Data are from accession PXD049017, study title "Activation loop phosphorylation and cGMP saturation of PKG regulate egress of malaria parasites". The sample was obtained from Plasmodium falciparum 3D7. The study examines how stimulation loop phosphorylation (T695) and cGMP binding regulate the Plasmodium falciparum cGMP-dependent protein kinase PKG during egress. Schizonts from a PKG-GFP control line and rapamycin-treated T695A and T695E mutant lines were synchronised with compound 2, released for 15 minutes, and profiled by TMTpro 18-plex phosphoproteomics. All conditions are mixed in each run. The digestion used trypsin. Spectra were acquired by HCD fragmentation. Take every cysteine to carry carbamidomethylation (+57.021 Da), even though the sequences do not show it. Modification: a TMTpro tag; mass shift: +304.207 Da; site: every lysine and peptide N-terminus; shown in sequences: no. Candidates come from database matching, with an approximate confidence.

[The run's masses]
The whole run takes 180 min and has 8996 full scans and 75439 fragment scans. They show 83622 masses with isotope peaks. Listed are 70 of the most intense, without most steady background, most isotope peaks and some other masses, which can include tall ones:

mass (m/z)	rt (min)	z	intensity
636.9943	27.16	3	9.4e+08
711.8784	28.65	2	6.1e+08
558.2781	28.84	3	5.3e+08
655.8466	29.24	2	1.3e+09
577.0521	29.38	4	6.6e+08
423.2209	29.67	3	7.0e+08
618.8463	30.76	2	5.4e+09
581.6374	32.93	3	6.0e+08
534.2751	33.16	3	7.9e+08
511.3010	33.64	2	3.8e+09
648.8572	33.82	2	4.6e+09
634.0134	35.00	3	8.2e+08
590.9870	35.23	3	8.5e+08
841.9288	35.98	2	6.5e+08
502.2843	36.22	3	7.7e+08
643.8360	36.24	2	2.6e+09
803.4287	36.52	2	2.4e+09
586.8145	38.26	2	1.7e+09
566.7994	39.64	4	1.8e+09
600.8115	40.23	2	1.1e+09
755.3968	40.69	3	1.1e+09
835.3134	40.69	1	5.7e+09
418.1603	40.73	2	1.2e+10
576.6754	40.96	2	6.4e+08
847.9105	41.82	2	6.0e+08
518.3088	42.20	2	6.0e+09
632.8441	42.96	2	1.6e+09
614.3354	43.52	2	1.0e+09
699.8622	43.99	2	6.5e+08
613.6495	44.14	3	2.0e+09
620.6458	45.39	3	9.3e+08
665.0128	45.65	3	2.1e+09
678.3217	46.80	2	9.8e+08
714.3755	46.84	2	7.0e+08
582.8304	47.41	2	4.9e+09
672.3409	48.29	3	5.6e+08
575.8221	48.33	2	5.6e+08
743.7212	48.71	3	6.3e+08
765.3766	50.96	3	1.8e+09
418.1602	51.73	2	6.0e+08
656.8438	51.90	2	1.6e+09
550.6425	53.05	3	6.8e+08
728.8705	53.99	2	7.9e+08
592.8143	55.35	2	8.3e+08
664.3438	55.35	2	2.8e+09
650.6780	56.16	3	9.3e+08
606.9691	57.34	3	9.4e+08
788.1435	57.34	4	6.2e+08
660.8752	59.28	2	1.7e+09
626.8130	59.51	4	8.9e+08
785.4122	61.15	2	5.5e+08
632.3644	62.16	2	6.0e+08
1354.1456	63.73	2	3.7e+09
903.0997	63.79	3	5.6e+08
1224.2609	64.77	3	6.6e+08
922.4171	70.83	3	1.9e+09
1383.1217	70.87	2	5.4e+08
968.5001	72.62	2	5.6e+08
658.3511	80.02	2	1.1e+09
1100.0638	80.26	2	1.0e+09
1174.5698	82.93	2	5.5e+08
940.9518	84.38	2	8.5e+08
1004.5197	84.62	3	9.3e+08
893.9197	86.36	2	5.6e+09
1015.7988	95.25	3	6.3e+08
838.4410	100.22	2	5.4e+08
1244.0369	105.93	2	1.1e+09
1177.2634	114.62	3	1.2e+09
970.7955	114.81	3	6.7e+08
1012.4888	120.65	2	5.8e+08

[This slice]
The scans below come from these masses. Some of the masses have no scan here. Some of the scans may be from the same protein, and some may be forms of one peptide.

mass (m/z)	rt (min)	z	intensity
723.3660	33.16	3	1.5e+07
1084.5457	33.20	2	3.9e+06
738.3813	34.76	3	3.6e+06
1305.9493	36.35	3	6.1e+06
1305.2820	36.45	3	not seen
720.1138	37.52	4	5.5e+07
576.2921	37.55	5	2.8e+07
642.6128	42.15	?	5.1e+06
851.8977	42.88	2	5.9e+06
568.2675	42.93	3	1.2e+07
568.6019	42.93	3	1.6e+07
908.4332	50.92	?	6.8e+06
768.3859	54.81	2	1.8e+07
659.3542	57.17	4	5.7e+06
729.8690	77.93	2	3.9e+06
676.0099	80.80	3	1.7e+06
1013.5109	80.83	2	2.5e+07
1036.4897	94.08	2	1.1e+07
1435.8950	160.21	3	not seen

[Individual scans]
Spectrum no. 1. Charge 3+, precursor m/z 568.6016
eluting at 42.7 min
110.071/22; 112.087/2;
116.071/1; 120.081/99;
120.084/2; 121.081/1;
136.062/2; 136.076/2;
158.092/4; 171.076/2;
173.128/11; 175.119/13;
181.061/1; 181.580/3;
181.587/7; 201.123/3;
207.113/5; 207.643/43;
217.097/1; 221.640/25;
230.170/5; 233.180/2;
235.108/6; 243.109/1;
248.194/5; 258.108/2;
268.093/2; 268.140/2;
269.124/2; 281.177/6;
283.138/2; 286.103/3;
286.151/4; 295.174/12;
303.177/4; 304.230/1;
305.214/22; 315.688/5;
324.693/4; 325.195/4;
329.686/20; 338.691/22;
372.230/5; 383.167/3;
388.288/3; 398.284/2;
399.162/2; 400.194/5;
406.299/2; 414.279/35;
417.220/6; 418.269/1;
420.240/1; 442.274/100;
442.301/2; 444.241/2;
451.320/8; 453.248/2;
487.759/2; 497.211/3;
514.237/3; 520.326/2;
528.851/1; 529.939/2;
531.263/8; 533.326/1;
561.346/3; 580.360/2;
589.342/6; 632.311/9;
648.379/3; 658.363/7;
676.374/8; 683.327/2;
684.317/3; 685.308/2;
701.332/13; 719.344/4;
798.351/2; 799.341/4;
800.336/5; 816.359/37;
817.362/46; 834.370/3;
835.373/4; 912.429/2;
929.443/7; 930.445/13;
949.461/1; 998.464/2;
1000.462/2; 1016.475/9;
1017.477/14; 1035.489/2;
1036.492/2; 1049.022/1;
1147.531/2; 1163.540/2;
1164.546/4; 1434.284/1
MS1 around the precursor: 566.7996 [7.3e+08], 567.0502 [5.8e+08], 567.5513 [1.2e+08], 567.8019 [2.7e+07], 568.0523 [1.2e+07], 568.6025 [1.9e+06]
Annotation: y1 +R = 175.119, y2 +Q = 303.177, y3 +N = 417.220, y4 +N = 531.263, y5 +T = 632.311, b1 +H = 442.274, b1 2+ = 221.640, b2 +F = 589.342, b2 2+ = 295.174, b3 +S = 676.374, b3 2+ = 338.691, y1-NH3 = 158.092, y2-NH3 = 286.151, y3-NH3 = 400.194, y4-NH3 = 514.237, y6-H3PO4 = 701.332, y7-H3PO4 = 816.359, y8-H3PO4 = 929.443, y9-H3PO4 = 1016.475, y10-H3PO4 = 1163.540, b3-H2O = 658.363, b3-H2O 2+ = 329.686, a1 = 414.279, a2 = 561.346, a3 = 648.379, internal SI-CO = 173.128, internal SI = 201.123, internal FS-CO = 207.113, internal FS-H2O = 217.097, internal FS = 235.108, internal NQ = 243.109, imm. H = 110.071, imm. R-NH3 = 112.087, imm. F = 120.081, whole tag = 305.214, y7-H3PO4 13C = 817.362, y8-H3PO4 13C = 930.445, y9-H3PO4 13C = 1017.477, y10-H3PO4 13C = 1164.546
Suggested sequence: HFSIDS[Phospho]TNNQR picked at isotope +1 [very strong, 98%]

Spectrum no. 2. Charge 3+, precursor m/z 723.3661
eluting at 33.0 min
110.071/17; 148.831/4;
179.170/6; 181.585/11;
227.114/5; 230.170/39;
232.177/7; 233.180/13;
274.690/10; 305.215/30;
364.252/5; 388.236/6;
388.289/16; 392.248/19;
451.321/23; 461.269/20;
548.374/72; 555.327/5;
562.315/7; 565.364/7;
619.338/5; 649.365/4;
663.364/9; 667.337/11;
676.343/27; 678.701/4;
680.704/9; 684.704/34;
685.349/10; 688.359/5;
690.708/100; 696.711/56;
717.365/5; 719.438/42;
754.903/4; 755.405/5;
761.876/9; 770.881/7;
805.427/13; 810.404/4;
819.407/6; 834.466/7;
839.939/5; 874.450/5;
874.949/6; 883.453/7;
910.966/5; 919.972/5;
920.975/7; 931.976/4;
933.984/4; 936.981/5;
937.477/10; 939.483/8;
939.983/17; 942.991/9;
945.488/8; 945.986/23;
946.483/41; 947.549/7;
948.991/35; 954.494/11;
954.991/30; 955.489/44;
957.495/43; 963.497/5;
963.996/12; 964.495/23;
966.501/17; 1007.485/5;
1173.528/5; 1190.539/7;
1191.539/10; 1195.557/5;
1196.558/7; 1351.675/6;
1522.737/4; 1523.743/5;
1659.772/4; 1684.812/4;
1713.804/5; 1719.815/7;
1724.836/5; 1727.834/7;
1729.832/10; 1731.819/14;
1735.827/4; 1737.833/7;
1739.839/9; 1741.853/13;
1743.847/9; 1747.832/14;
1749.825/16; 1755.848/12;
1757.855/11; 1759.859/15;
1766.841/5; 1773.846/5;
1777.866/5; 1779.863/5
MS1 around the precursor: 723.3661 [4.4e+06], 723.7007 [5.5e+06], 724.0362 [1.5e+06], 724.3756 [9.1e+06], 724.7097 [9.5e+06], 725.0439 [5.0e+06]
Annotation: y1 +K = 451.321, y2 +P = 548.374, y2 2+ = 274.690, y4 +GN = 719.438, y5 +D = 834.466, y6 +L = 947.549, y12 2+ = 754.903, y13 2+ +T = 805.427, b1 +S = 392.248, y14-H3PO4 2+ = 839.939, b2-H3PO4 = 461.269, b3-H3PO4 = 562.315, b4-H3PO4 = 619.338, b11-H3PO4 = 1351.675, b11-H3PO4 2+ = 676.343, b13-H3PO4 = 1522.737, b13-H3PO4 2+ = 761.876, b14-H3PO4 2+ = 810.404, a1 = 364.252, prec-H3PO4 3+ = 690.708, prec-H2O 3+ = 717.365, whole tag = 305.215, y12 2+ 13C = 755.405, b13-H3PO4 13C = 1523.743
Suggested sequence: SS[Phospho]TGSSSSRLDGNPK [strong, 95%]

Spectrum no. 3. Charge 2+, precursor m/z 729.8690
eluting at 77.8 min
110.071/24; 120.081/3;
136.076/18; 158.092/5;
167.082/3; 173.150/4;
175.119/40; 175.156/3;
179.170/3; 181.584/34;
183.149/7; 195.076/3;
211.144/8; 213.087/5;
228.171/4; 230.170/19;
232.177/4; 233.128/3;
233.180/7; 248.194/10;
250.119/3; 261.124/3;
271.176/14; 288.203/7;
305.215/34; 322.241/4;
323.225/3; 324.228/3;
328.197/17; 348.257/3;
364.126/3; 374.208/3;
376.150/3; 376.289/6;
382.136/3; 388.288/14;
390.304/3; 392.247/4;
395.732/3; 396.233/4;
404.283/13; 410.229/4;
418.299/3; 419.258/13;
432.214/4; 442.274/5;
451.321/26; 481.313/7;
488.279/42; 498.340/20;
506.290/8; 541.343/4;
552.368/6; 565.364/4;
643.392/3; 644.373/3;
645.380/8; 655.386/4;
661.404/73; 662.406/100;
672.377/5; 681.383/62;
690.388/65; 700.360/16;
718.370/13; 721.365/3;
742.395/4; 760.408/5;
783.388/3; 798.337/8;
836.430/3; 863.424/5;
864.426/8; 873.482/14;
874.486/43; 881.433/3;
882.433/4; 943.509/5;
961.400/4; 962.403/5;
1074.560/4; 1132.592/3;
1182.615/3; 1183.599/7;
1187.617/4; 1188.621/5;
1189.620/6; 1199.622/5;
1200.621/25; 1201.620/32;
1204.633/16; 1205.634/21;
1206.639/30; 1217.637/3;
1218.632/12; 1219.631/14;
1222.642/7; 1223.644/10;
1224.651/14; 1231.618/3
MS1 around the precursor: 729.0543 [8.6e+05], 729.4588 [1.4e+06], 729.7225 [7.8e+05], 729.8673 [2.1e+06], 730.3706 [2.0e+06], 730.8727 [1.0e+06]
Annotation: y1 +R = 175.119, y2 +L = 288.203, y4 +PI = 498.340, y5 +Y = 661.404, y7 +PD = 873.482, b1 +N = 419.258, b4 +S[Phospho]PD = 798.337, b5 +Y = 961.400, y1-NH3 = 158.092, y2-NH3 = 271.176, y4-NH3 = 481.313, y5-NH3 = 644.373, b2-H3PO4 = 488.279, b4-H3PO4 = 700.360, b5-H3PO4 = 863.424, internal PIL = 324.228, internal YPI = 374.208, internal PDY = 376.150, imm. Y = 136.076, whole tag = 305.215
Suggested sequence: NS[Phospho]PDYPILR [very strong, 99%]

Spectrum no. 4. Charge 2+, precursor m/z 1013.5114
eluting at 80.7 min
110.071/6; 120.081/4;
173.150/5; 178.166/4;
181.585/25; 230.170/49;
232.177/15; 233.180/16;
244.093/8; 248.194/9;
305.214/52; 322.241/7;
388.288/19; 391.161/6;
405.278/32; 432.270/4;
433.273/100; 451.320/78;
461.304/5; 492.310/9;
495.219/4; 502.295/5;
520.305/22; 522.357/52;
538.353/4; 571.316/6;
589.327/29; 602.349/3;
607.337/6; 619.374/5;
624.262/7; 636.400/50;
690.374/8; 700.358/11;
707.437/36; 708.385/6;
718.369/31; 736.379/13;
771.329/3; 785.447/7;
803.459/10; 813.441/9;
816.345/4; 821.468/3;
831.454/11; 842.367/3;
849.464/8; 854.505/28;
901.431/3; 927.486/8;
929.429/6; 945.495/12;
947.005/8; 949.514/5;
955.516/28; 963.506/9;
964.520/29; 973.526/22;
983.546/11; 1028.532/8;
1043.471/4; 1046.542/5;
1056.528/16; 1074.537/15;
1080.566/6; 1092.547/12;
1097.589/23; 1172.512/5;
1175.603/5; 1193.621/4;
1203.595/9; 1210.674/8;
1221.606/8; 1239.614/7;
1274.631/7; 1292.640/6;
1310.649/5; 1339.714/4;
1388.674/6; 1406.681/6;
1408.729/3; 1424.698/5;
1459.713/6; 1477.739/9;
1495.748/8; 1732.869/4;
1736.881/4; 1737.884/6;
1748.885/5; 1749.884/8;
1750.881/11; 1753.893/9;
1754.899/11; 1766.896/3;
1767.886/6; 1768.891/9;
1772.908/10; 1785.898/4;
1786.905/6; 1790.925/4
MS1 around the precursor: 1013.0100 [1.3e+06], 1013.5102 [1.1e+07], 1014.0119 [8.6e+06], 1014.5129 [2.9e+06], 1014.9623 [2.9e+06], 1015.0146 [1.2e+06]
Annotation: y1 +K = 451.320, y2 +A = 522.357, y3 +N = 636.400, y4 +A = 707.437, y5 +F = 854.505, y6 +E = 983.546, y7 +N = 1097.589, y8 +I = 1210.674, y9 +E = 1339.714, b1 +Q = 433.273, b2 +S = 520.305, b4 +S[Phospho]E = 816.345, b5 +I = 929.429, b6 +N = 1043.471, b7 +E = 1172.512, y3-NH3 = 619.374, y7-NH3 = 1080.566, y10-H3PO4 = 1408.729, b2-H2O = 502.295, b3-H3PO4 = 589.327, b4-H3PO4 = 718.369, b5-H3PO4 = 831.454, b6-H3PO4 = 945.495, b7-H3PO4 = 1074.537, b8-H3PO4 = 1221.606, b9-H3PO4 = 1292.640, b10-H3PO4 = 1406.681, a1 = 405.278, a2 = 492.310, a5 = 901.431, prec-H3PO4 2+ = 964.520, internal NE = 244.093, internal NEF = 391.161, imm. F = 120.081, whole tag = 305.214
Suggested sequence: QSS[Phospho]EINEFANAK [very strong, 98%]

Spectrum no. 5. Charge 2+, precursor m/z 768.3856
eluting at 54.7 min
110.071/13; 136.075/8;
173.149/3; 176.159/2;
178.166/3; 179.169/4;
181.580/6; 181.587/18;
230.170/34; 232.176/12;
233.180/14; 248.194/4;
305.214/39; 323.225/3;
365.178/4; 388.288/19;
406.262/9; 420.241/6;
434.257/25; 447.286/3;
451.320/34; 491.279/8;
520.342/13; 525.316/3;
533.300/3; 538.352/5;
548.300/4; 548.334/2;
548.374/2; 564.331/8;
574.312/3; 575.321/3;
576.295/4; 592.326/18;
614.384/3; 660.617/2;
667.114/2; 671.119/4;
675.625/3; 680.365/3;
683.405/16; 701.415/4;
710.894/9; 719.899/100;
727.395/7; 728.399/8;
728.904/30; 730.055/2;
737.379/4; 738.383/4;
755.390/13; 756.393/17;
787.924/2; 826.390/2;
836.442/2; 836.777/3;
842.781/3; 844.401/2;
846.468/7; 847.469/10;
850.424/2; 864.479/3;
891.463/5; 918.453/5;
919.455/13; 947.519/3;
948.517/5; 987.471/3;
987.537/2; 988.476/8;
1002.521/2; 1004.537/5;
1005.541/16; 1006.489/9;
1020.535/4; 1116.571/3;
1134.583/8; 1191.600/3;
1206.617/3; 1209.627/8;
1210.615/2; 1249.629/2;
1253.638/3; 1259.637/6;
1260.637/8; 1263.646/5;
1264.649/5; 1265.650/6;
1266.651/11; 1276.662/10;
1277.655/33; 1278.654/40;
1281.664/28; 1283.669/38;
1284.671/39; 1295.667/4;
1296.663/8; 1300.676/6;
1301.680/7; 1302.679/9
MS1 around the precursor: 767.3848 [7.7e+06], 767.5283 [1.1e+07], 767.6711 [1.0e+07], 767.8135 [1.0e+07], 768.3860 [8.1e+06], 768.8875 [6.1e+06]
Annotation: y1 +K = 451.320, b1 +E = 434.257, b2 +G = 491.279, b3 +T = 592.326, b4 +Y = 755.390, b5 +Y = 918.453, y2-H3PO4 = 520.342, y3-H3PO4 = 683.405, y4-H3PO4 = 846.468, y5-H3PO4 = 947.519, y6-H3PO4 = 1004.537, b3-H2O = 574.312, b4-H2O = 737.379, b6-H3PO4 = 987.471, a1 = 406.262, a3 = 564.331, a4 = 727.395, imm. Y = 136.075, whole tag = 305.214
Suggested sequence: EGTYYS[Phospho]K [very strong, 99%]

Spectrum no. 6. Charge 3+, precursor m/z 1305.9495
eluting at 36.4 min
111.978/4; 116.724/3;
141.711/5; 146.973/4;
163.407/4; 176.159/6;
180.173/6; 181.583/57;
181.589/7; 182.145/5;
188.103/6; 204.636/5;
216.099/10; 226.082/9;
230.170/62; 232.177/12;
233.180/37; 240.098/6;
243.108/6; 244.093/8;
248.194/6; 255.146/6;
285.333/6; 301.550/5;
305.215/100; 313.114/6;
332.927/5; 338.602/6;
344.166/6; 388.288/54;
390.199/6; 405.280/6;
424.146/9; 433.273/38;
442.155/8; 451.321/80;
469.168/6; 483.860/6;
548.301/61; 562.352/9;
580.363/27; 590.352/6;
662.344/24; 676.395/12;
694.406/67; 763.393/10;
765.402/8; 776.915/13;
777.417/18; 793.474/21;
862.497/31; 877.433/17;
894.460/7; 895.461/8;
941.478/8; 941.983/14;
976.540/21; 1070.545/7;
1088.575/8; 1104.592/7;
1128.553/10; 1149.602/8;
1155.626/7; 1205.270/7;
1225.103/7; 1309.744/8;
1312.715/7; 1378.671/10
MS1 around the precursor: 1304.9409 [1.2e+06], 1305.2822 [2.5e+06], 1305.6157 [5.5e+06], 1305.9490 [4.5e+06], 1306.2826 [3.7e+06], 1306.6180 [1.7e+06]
Annotation: y1 +K = 451.321, y2 +E = 580.363, y3 +N = 694.406, y4 +V = 793.474, b1 +Q = 433.273, b2 +D = 548.301, b3 +N = 662.344, b4 +T = 763.393, b5 +N = 877.433, b6 +K = 1309.744, b8 2+ +QD = 776.915, b11 2+ +NTN = 941.478, y2-H2O = 562.352, y3-H2O = 676.395, y5-H3PO4 = 862.497, y6-H3PO4 = 976.540, y7-H3PO4 = 1104.592, a1 = 405.280, internal NT-CO = 188.103, internal NT = 216.099, internal QN = 243.108, internal QD = 244.093, whole tag = 305.215, b8 2+ 13C = 777.417, b11 2+ 13C = 941.983
Suggested sequence: QDNTNKQDNTNEQDNTNEQNS[Phospho]VNEK picked at isotope +2 [very strong, 99%]

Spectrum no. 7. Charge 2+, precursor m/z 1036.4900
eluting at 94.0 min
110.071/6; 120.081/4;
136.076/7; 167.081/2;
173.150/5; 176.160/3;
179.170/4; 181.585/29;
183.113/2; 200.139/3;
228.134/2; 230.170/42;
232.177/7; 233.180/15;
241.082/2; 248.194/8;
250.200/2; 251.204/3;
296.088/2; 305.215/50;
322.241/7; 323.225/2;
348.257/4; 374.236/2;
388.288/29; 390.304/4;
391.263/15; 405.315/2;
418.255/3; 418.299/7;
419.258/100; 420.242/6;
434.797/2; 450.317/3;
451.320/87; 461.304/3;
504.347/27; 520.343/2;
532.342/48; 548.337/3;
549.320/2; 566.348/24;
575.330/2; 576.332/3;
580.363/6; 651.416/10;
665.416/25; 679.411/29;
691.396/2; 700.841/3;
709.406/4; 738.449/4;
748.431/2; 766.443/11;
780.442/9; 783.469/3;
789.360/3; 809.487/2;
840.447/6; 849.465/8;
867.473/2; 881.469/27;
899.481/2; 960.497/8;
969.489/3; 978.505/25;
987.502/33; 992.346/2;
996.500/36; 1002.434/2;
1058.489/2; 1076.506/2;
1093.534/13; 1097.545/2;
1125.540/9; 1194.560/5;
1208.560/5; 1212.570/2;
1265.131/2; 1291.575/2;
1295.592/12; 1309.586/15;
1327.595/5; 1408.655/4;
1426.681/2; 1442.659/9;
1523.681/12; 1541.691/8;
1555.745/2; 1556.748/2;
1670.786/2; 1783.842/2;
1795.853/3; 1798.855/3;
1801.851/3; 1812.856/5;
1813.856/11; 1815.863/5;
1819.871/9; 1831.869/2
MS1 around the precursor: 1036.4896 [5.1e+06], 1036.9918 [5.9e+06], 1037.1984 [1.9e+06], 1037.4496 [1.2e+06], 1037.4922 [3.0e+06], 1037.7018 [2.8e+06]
Annotation: y1 +K = 451.320, y2 +D = 566.348, y3 +V = 665.416, y4 +D = 780.442, b1 +N = 419.258, b2 +I = 532.342, b3 +F = 679.411, b4 +S = 766.443, b5 +D = 881.469, b6 +D = 996.500, b7 +E = 1125.540, y2-H2O = 548.337, y2-NH3 = 549.320, y5-H3PO4 = 849.465, y7-H3PO4 = 1093.534, y8-H3PO4 = 1208.560, y9-H3PO4 = 1295.592, y10-H3PO4 = 1442.659, y11-H3PO4 = 1555.745, b4-H2O = 748.431, b8-H3PO4 = 1194.560, b9-H3PO4 = 1309.586, b10-H3PO4 = 1408.655, b11-H3PO4 = 1523.681, a1 = 391.263, a2 = 504.347, a3 = 651.416, a4 = 738.449, a7 = 1097.545, prec-H3PO4 2+ = 987.502, imm. F = 120.081, whole tag = 305.215, y11-H3PO4 13C = 1556.748
Suggested sequence: NIFSDDES[Phospho]DVDK [very strong, 99%]

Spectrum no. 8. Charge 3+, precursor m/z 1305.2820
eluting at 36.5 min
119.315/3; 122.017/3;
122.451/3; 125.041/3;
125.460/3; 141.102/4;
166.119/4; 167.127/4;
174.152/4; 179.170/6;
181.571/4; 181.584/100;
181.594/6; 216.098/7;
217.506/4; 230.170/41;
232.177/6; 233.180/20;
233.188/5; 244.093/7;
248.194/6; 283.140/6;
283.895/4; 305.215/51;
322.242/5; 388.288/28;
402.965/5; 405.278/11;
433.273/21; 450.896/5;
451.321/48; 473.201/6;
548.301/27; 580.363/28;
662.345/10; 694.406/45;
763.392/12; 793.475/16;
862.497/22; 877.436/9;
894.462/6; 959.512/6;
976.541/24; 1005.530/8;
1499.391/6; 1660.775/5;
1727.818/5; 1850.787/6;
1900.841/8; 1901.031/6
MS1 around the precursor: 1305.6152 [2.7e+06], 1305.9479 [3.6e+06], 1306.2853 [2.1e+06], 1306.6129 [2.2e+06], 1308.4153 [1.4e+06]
Annotation: y1 +K = 451.321, y2 +E = 580.363, y3 +N = 694.406, y4 +V = 793.475, b1 +Q = 433.273, b2 +D = 548.301, b3 +N = 662.345, b4 +T = 763.392, b5 +N = 877.436, y5-H3PO4 = 862.497, y6-H3PO4 = 976.541, a1 = 405.278, internal NT = 216.098, internal QD = 244.093, internal TNEQ = 473.201, whole tag = 305.215
Suggested sequence: QDNTNKQDNTNEQDNTNEQNS[Phospho]VNEK [very strong, 98%]

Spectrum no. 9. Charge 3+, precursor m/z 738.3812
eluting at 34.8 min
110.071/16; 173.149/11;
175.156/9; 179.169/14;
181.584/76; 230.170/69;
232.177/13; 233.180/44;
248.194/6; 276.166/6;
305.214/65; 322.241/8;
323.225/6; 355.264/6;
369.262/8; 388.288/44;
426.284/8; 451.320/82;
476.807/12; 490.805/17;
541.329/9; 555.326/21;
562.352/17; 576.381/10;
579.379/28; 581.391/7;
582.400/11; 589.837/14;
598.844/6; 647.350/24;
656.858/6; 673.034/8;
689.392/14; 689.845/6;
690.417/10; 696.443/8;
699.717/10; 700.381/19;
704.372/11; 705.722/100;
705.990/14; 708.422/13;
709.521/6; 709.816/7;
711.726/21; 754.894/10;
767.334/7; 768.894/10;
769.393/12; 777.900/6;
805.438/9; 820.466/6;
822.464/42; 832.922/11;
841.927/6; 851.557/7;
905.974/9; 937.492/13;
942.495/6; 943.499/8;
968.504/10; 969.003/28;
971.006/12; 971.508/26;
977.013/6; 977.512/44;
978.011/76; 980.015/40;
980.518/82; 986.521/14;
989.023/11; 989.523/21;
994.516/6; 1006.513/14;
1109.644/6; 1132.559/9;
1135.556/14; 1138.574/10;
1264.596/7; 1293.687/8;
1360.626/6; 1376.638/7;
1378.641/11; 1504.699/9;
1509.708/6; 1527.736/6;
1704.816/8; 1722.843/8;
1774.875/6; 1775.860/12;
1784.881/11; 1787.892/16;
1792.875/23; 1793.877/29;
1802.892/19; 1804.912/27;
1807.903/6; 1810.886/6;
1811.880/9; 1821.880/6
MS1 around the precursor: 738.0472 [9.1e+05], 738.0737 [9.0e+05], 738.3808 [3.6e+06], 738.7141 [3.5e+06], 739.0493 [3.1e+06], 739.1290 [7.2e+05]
Annotation: -
Suggested sequence: no peptide assigned

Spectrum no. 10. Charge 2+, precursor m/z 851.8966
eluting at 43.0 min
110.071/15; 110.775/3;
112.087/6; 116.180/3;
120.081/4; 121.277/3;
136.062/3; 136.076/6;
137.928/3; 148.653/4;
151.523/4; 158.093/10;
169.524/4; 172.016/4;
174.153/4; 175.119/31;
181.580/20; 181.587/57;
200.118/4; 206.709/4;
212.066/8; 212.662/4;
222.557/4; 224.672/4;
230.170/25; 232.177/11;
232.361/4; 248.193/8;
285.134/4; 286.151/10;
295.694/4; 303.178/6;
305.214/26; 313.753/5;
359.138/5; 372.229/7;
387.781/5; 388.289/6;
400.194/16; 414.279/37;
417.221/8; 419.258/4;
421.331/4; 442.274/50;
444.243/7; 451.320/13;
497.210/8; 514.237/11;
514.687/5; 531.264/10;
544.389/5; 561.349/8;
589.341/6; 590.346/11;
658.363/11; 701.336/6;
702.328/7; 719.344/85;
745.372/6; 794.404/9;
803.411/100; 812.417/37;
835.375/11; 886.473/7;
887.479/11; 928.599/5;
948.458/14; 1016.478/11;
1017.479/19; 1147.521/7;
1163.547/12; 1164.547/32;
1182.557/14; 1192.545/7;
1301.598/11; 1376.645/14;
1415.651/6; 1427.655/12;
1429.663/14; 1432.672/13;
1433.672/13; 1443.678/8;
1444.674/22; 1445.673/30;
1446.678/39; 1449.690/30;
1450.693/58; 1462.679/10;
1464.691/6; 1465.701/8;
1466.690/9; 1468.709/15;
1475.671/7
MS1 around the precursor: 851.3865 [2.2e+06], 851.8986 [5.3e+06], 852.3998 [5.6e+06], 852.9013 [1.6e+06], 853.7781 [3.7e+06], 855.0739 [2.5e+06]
Annotation: y1 +R = 175.119, y2 +Q = 303.178, y3 +N = 417.221, y4 +N = 531.264, y6 +ST = 719.344, b1 +H = 442.274, b2 +F = 589.341, y1-NH3 = 158.093, y2-NH3 = 286.151, y3-NH3 = 400.194, y4-NH3 = 514.237, y6-H2O = 701.336, y9-H3PO4 = 1016.478, y10-H3PO4 = 1163.547, b3-H3PO4 = 658.363, b5-H3PO4 = 886.473, a1 = 414.279, a2 = 561.349, imm. H = 110.071, imm. R-NH3 = 112.087, imm. F = 120.081, whole tag = 305.214
Suggested sequence: HFS[Phospho]IDSTNNQR [very strong, 99%]

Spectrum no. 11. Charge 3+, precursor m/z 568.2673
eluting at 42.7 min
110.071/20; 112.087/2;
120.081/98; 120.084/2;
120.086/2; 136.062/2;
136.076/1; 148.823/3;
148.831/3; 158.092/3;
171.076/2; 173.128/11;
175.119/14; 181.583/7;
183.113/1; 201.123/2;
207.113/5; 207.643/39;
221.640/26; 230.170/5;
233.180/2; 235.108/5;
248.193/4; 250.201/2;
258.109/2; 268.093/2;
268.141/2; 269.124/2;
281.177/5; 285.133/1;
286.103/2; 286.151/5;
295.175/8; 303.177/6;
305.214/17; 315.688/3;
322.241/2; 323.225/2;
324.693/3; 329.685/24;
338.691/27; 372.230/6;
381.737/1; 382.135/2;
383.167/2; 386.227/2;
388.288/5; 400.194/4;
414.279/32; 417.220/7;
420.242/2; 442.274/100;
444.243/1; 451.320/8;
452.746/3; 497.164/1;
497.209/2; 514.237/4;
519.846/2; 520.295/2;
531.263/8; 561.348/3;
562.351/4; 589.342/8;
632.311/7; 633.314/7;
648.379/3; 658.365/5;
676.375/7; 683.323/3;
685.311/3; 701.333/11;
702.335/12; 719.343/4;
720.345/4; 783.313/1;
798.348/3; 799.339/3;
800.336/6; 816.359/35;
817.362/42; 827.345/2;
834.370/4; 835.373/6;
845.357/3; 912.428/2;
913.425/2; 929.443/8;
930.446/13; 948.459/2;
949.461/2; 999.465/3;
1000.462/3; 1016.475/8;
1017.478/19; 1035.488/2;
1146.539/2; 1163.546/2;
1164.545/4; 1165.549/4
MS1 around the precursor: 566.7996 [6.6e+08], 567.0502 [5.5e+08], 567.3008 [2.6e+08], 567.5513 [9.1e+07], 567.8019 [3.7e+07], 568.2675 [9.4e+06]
The same neutral mass as scan 10, in a different charge state and at about the same time. A modification may sit on another residue here, which would move the fragments between the two sites. Shared peaks include that scan's b1, b2, y1, y2, y3 and y4.
Annotation: y1 +R = 175.119, y2 +Q = 303.177, y3 +N = 417.220, y4 +N = 531.263, y5 +T = 632.311, b1 +H = 442.274, b1 2+ = 221.640, b2 +F = 589.342, b2 2+ = 295.175, b3 +S = 676.375, b3 2+ = 338.691, b5 2+ +ID = 452.746, y1-NH3 = 158.092, y2-NH3 = 286.151, y3-NH3 = 400.194, y4-NH3 = 514.237, y6-H3PO4 = 701.333, y7-H3PO4 = 816.359, y8-H3PO4 = 929.443, y9-H3PO4 = 1016.475, y10-H3PO4 = 1163.546, b3-H2O = 658.365, b3-H2O 2+ = 329.685, b4-H2O 2+ = 386.227, a1 = 414.279, a2 = 561.348, a3 = 648.379, internal SI-CO = 173.128, internal SI-H2O = 183.113, internal SI = 201.123, internal FS-CO = 207.113, internal FS = 235.108, internal IDS[Phospho]T = 497.164, imm. H = 110.071, imm. R-NH3 = 112.087, imm. F = 120.081, whole tag = 305.214
Suggested sequence: HFSIDS[Phospho]TNNQR [strong, 90%] / HFS[Phospho]IDSTNNQR [very weak, 10%]
These differ only in where the modification sits.

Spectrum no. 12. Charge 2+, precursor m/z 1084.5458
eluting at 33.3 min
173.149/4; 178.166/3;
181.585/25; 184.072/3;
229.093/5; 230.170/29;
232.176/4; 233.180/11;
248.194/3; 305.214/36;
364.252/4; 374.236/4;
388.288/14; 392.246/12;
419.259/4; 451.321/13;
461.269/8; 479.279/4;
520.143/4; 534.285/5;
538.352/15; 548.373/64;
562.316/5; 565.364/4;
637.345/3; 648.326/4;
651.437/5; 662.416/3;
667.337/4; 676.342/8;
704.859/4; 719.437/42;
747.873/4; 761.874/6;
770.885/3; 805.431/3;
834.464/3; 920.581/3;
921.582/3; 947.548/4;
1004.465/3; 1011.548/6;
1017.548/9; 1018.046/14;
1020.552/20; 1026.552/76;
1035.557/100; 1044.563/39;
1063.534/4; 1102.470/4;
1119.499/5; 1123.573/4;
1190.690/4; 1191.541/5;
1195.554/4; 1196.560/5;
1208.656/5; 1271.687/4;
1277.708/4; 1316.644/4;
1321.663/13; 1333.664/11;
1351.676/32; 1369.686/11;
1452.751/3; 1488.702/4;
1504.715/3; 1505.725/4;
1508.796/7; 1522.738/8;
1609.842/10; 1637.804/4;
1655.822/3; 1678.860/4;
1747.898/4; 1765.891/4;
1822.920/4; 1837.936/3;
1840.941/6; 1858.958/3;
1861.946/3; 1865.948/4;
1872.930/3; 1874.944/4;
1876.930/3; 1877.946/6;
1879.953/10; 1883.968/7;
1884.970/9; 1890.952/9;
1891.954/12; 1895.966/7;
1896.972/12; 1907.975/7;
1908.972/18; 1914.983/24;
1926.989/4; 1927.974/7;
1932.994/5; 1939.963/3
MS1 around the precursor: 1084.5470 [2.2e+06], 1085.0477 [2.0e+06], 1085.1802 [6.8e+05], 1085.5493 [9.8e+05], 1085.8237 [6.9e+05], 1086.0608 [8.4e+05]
Same neutral mass as scan 2, in a different charge state and at about the same time. Recurring here: that scan's b1, y1, y2, y4, y5, y6 and y13 2+.
Annotation: y1 +K = 451.321, y2 +P = 548.373, y3 +N = 662.416, y4 +G = 719.437, y5 +D = 834.464, y6 +L = 947.548, y8 +SR = 1190.690, y9 +S = 1277.708, y12 +GSS = 1508.796, y13 +T = 1609.842, y13 2+ = 805.431, b1 +S = 392.246, y14-H3PO4 = 1678.860, b2-H3PO4 = 461.269, b3-H3PO4 = 562.316, b9-H3PO4 = 1123.573, b11-H3PO4 = 1351.676, b11-H3PO4 2+ = 676.342, b12-H3PO4 2+ = 704.859, b13-H3PO4 = 1522.738, b13-H3PO4 2+ = 761.874, a1 = 364.252, prec-H3PO4 2+ = 1035.557, whole tag = 305.214
Suggested sequence: SS[Phospho]TGSSSSRLDGNPK [moderate, 70%] / SST[Phospho]GSSSSRLDGNPK [very weak, 15%] / SSTGS[Phospho]SSSRLDGNPK [very weak, 5%]
These differ only in where the modification sits.

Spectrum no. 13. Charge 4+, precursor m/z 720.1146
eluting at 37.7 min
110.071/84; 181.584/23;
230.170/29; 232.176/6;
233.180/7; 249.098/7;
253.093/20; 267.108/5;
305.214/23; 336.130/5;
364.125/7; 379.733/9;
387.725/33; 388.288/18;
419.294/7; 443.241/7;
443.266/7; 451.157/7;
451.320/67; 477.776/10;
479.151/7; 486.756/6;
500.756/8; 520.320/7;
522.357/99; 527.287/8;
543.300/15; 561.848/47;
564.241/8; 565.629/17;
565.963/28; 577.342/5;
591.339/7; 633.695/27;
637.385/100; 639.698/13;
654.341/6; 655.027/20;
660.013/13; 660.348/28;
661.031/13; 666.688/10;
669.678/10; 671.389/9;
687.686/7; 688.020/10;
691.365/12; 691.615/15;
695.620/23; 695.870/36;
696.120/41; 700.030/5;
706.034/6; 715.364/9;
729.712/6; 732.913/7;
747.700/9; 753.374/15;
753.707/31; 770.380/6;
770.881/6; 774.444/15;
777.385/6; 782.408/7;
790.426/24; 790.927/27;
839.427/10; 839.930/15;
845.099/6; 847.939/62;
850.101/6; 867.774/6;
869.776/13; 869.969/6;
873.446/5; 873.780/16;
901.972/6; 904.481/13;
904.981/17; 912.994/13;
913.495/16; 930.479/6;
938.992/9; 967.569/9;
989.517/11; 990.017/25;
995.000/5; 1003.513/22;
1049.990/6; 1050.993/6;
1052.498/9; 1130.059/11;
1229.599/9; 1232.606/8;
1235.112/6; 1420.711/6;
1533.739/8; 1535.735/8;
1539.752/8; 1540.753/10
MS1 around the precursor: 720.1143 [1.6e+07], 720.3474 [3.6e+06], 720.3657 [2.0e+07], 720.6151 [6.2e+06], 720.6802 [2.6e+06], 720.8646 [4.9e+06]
Annotation: y1 +K = 451.320, y2 +A = 522.357, y3 +D = 637.385, y4 +H = 774.444, y4 2+ = 387.725, b4 2+ = 561.848, b7 2+ +NNN = 732.913, b8 2+ +D = 790.426, b8 3+ = 527.287, b9 2+ +D = 847.939, b9 3+ = 565.629, b10 2+ +I = 904.481, b12 2+ +S[Phospho]E = 1052.498, y5-H2O 2+ = 443.241, y6-H3PO4 2+ = 486.756, y7-H3PO4 2+ = 543.300, b9-NH3 2+ = 839.427, b11-H3PO4 2+ = 938.992, b12-H3PO4 2+ = 1003.513, prec-H3PO4 4+ = 695.620, internal EH-H2O = 249.098, internal HD = 253.093, internal EH = 267.108, imm. H = 110.071, whole tag = 305.214, b9 3+ 13C = 565.963, prec-H3PO4 4+ 13C = 695.870, prec-H3PO4 4+ 13C2 = 696.120, b8 2+ 13C = 790.927, b9-NH3 2+ 13C = 839.930, b10 2+ 13C = 904.981
Suggested sequence: RKNDNNNDDIS[Phospho]EHDAK [very strong, 99%]

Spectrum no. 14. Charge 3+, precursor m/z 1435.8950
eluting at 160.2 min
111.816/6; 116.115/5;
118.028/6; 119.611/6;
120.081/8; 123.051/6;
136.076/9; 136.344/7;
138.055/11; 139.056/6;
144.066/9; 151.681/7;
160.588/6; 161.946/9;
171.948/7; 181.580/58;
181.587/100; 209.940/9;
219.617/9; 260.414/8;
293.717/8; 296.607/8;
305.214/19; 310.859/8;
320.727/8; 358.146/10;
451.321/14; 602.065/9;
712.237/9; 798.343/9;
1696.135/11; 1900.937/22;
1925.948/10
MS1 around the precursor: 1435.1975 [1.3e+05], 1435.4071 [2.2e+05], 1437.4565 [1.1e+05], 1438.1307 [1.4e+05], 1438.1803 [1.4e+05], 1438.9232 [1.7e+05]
Annotation: -
Suggested sequence: no confident match

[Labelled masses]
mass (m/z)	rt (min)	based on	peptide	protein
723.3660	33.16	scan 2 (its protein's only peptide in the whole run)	SS[Phospho]TGSSSSRLDGNPK	Prodrug activation and resistance esterase (Q8IBZ2) (rests on one peptide)
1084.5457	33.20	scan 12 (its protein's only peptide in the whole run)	SS[Phospho]TGSSSSRLDGNPK (site uncertain)	Prodrug activation and resistance esterase (Q8IBZ2) (rests on one peptide)
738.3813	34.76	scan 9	unassigned	-
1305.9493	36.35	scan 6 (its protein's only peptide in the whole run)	QDNTNKQDNTNEQDNTNEQNS[Phospho]VNEK picked at isotope +2	Vacuolar protein sorting-associated protein 18, putative (Q8IEL8) (rests on one peptide)
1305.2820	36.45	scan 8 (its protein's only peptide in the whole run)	QDNTNKQDNTNEQDNTNEQNS[Phospho]VNEK	Vacuolar protein sorting-associated protein 18, putative (Q8IEL8) (rests on one peptide)
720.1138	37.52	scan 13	RKNDNNNDDIS[Phospho]EHDAK	Transcription elongation factor SPT5, putative (C6KSV4)
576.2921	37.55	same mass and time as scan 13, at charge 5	RKNDNNNDDIS[Phospho]EHDAK	Transcription elongation factor SPT5, putative (C6KSV4)
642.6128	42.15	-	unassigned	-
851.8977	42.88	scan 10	HFS[Phospho]IDSTNNQR	Transcription elongation factor SPT5, putative (C6KSV4)
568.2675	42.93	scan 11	HFSIDS[Phospho]TNNQR (site uncertain)	Transcription elongation factor SPT5, putative (C6KSV4)
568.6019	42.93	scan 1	HFSIDS[Phospho]TNNQR picked at isotope +1	Transcription elongation factor SPT5, putative (C6KSV4)
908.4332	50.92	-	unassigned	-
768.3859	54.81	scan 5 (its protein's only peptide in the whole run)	EGTYYS[Phospho]K	Phospholipase DDHD1, putative (Q8IAY0) (rests on one peptide)
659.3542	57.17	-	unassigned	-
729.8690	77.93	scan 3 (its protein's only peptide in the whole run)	NS[Phospho]PDYPILR	Pre-mRNA-processing protein 45, putative (O96267) (rests on one peptide)
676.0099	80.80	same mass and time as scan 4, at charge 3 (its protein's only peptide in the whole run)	QSS[Phospho]EINEFANAK	Acetyl-CoA transporter, putative (Q8IJ40) (rests on one peptide)
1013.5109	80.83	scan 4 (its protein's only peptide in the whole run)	QSS[Phospho]EINEFANAK	Acetyl-CoA transporter, putative (Q8IJ40) (rests on one peptide)
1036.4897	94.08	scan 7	NIFSDDES[Phospho]DVDK	Transcription elongation factor SPT5, putative (C6KSV4)
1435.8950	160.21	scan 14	unassigned	-

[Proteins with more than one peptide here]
- Scans 1, 7, 10, 11 and 13: 3 peptides of Transcription elongation factor SPT5, putative (PF3D7_0610900, C6KSV4). These scans cover residues 13-24, 32-47 and 987-997 of its 1280 residues.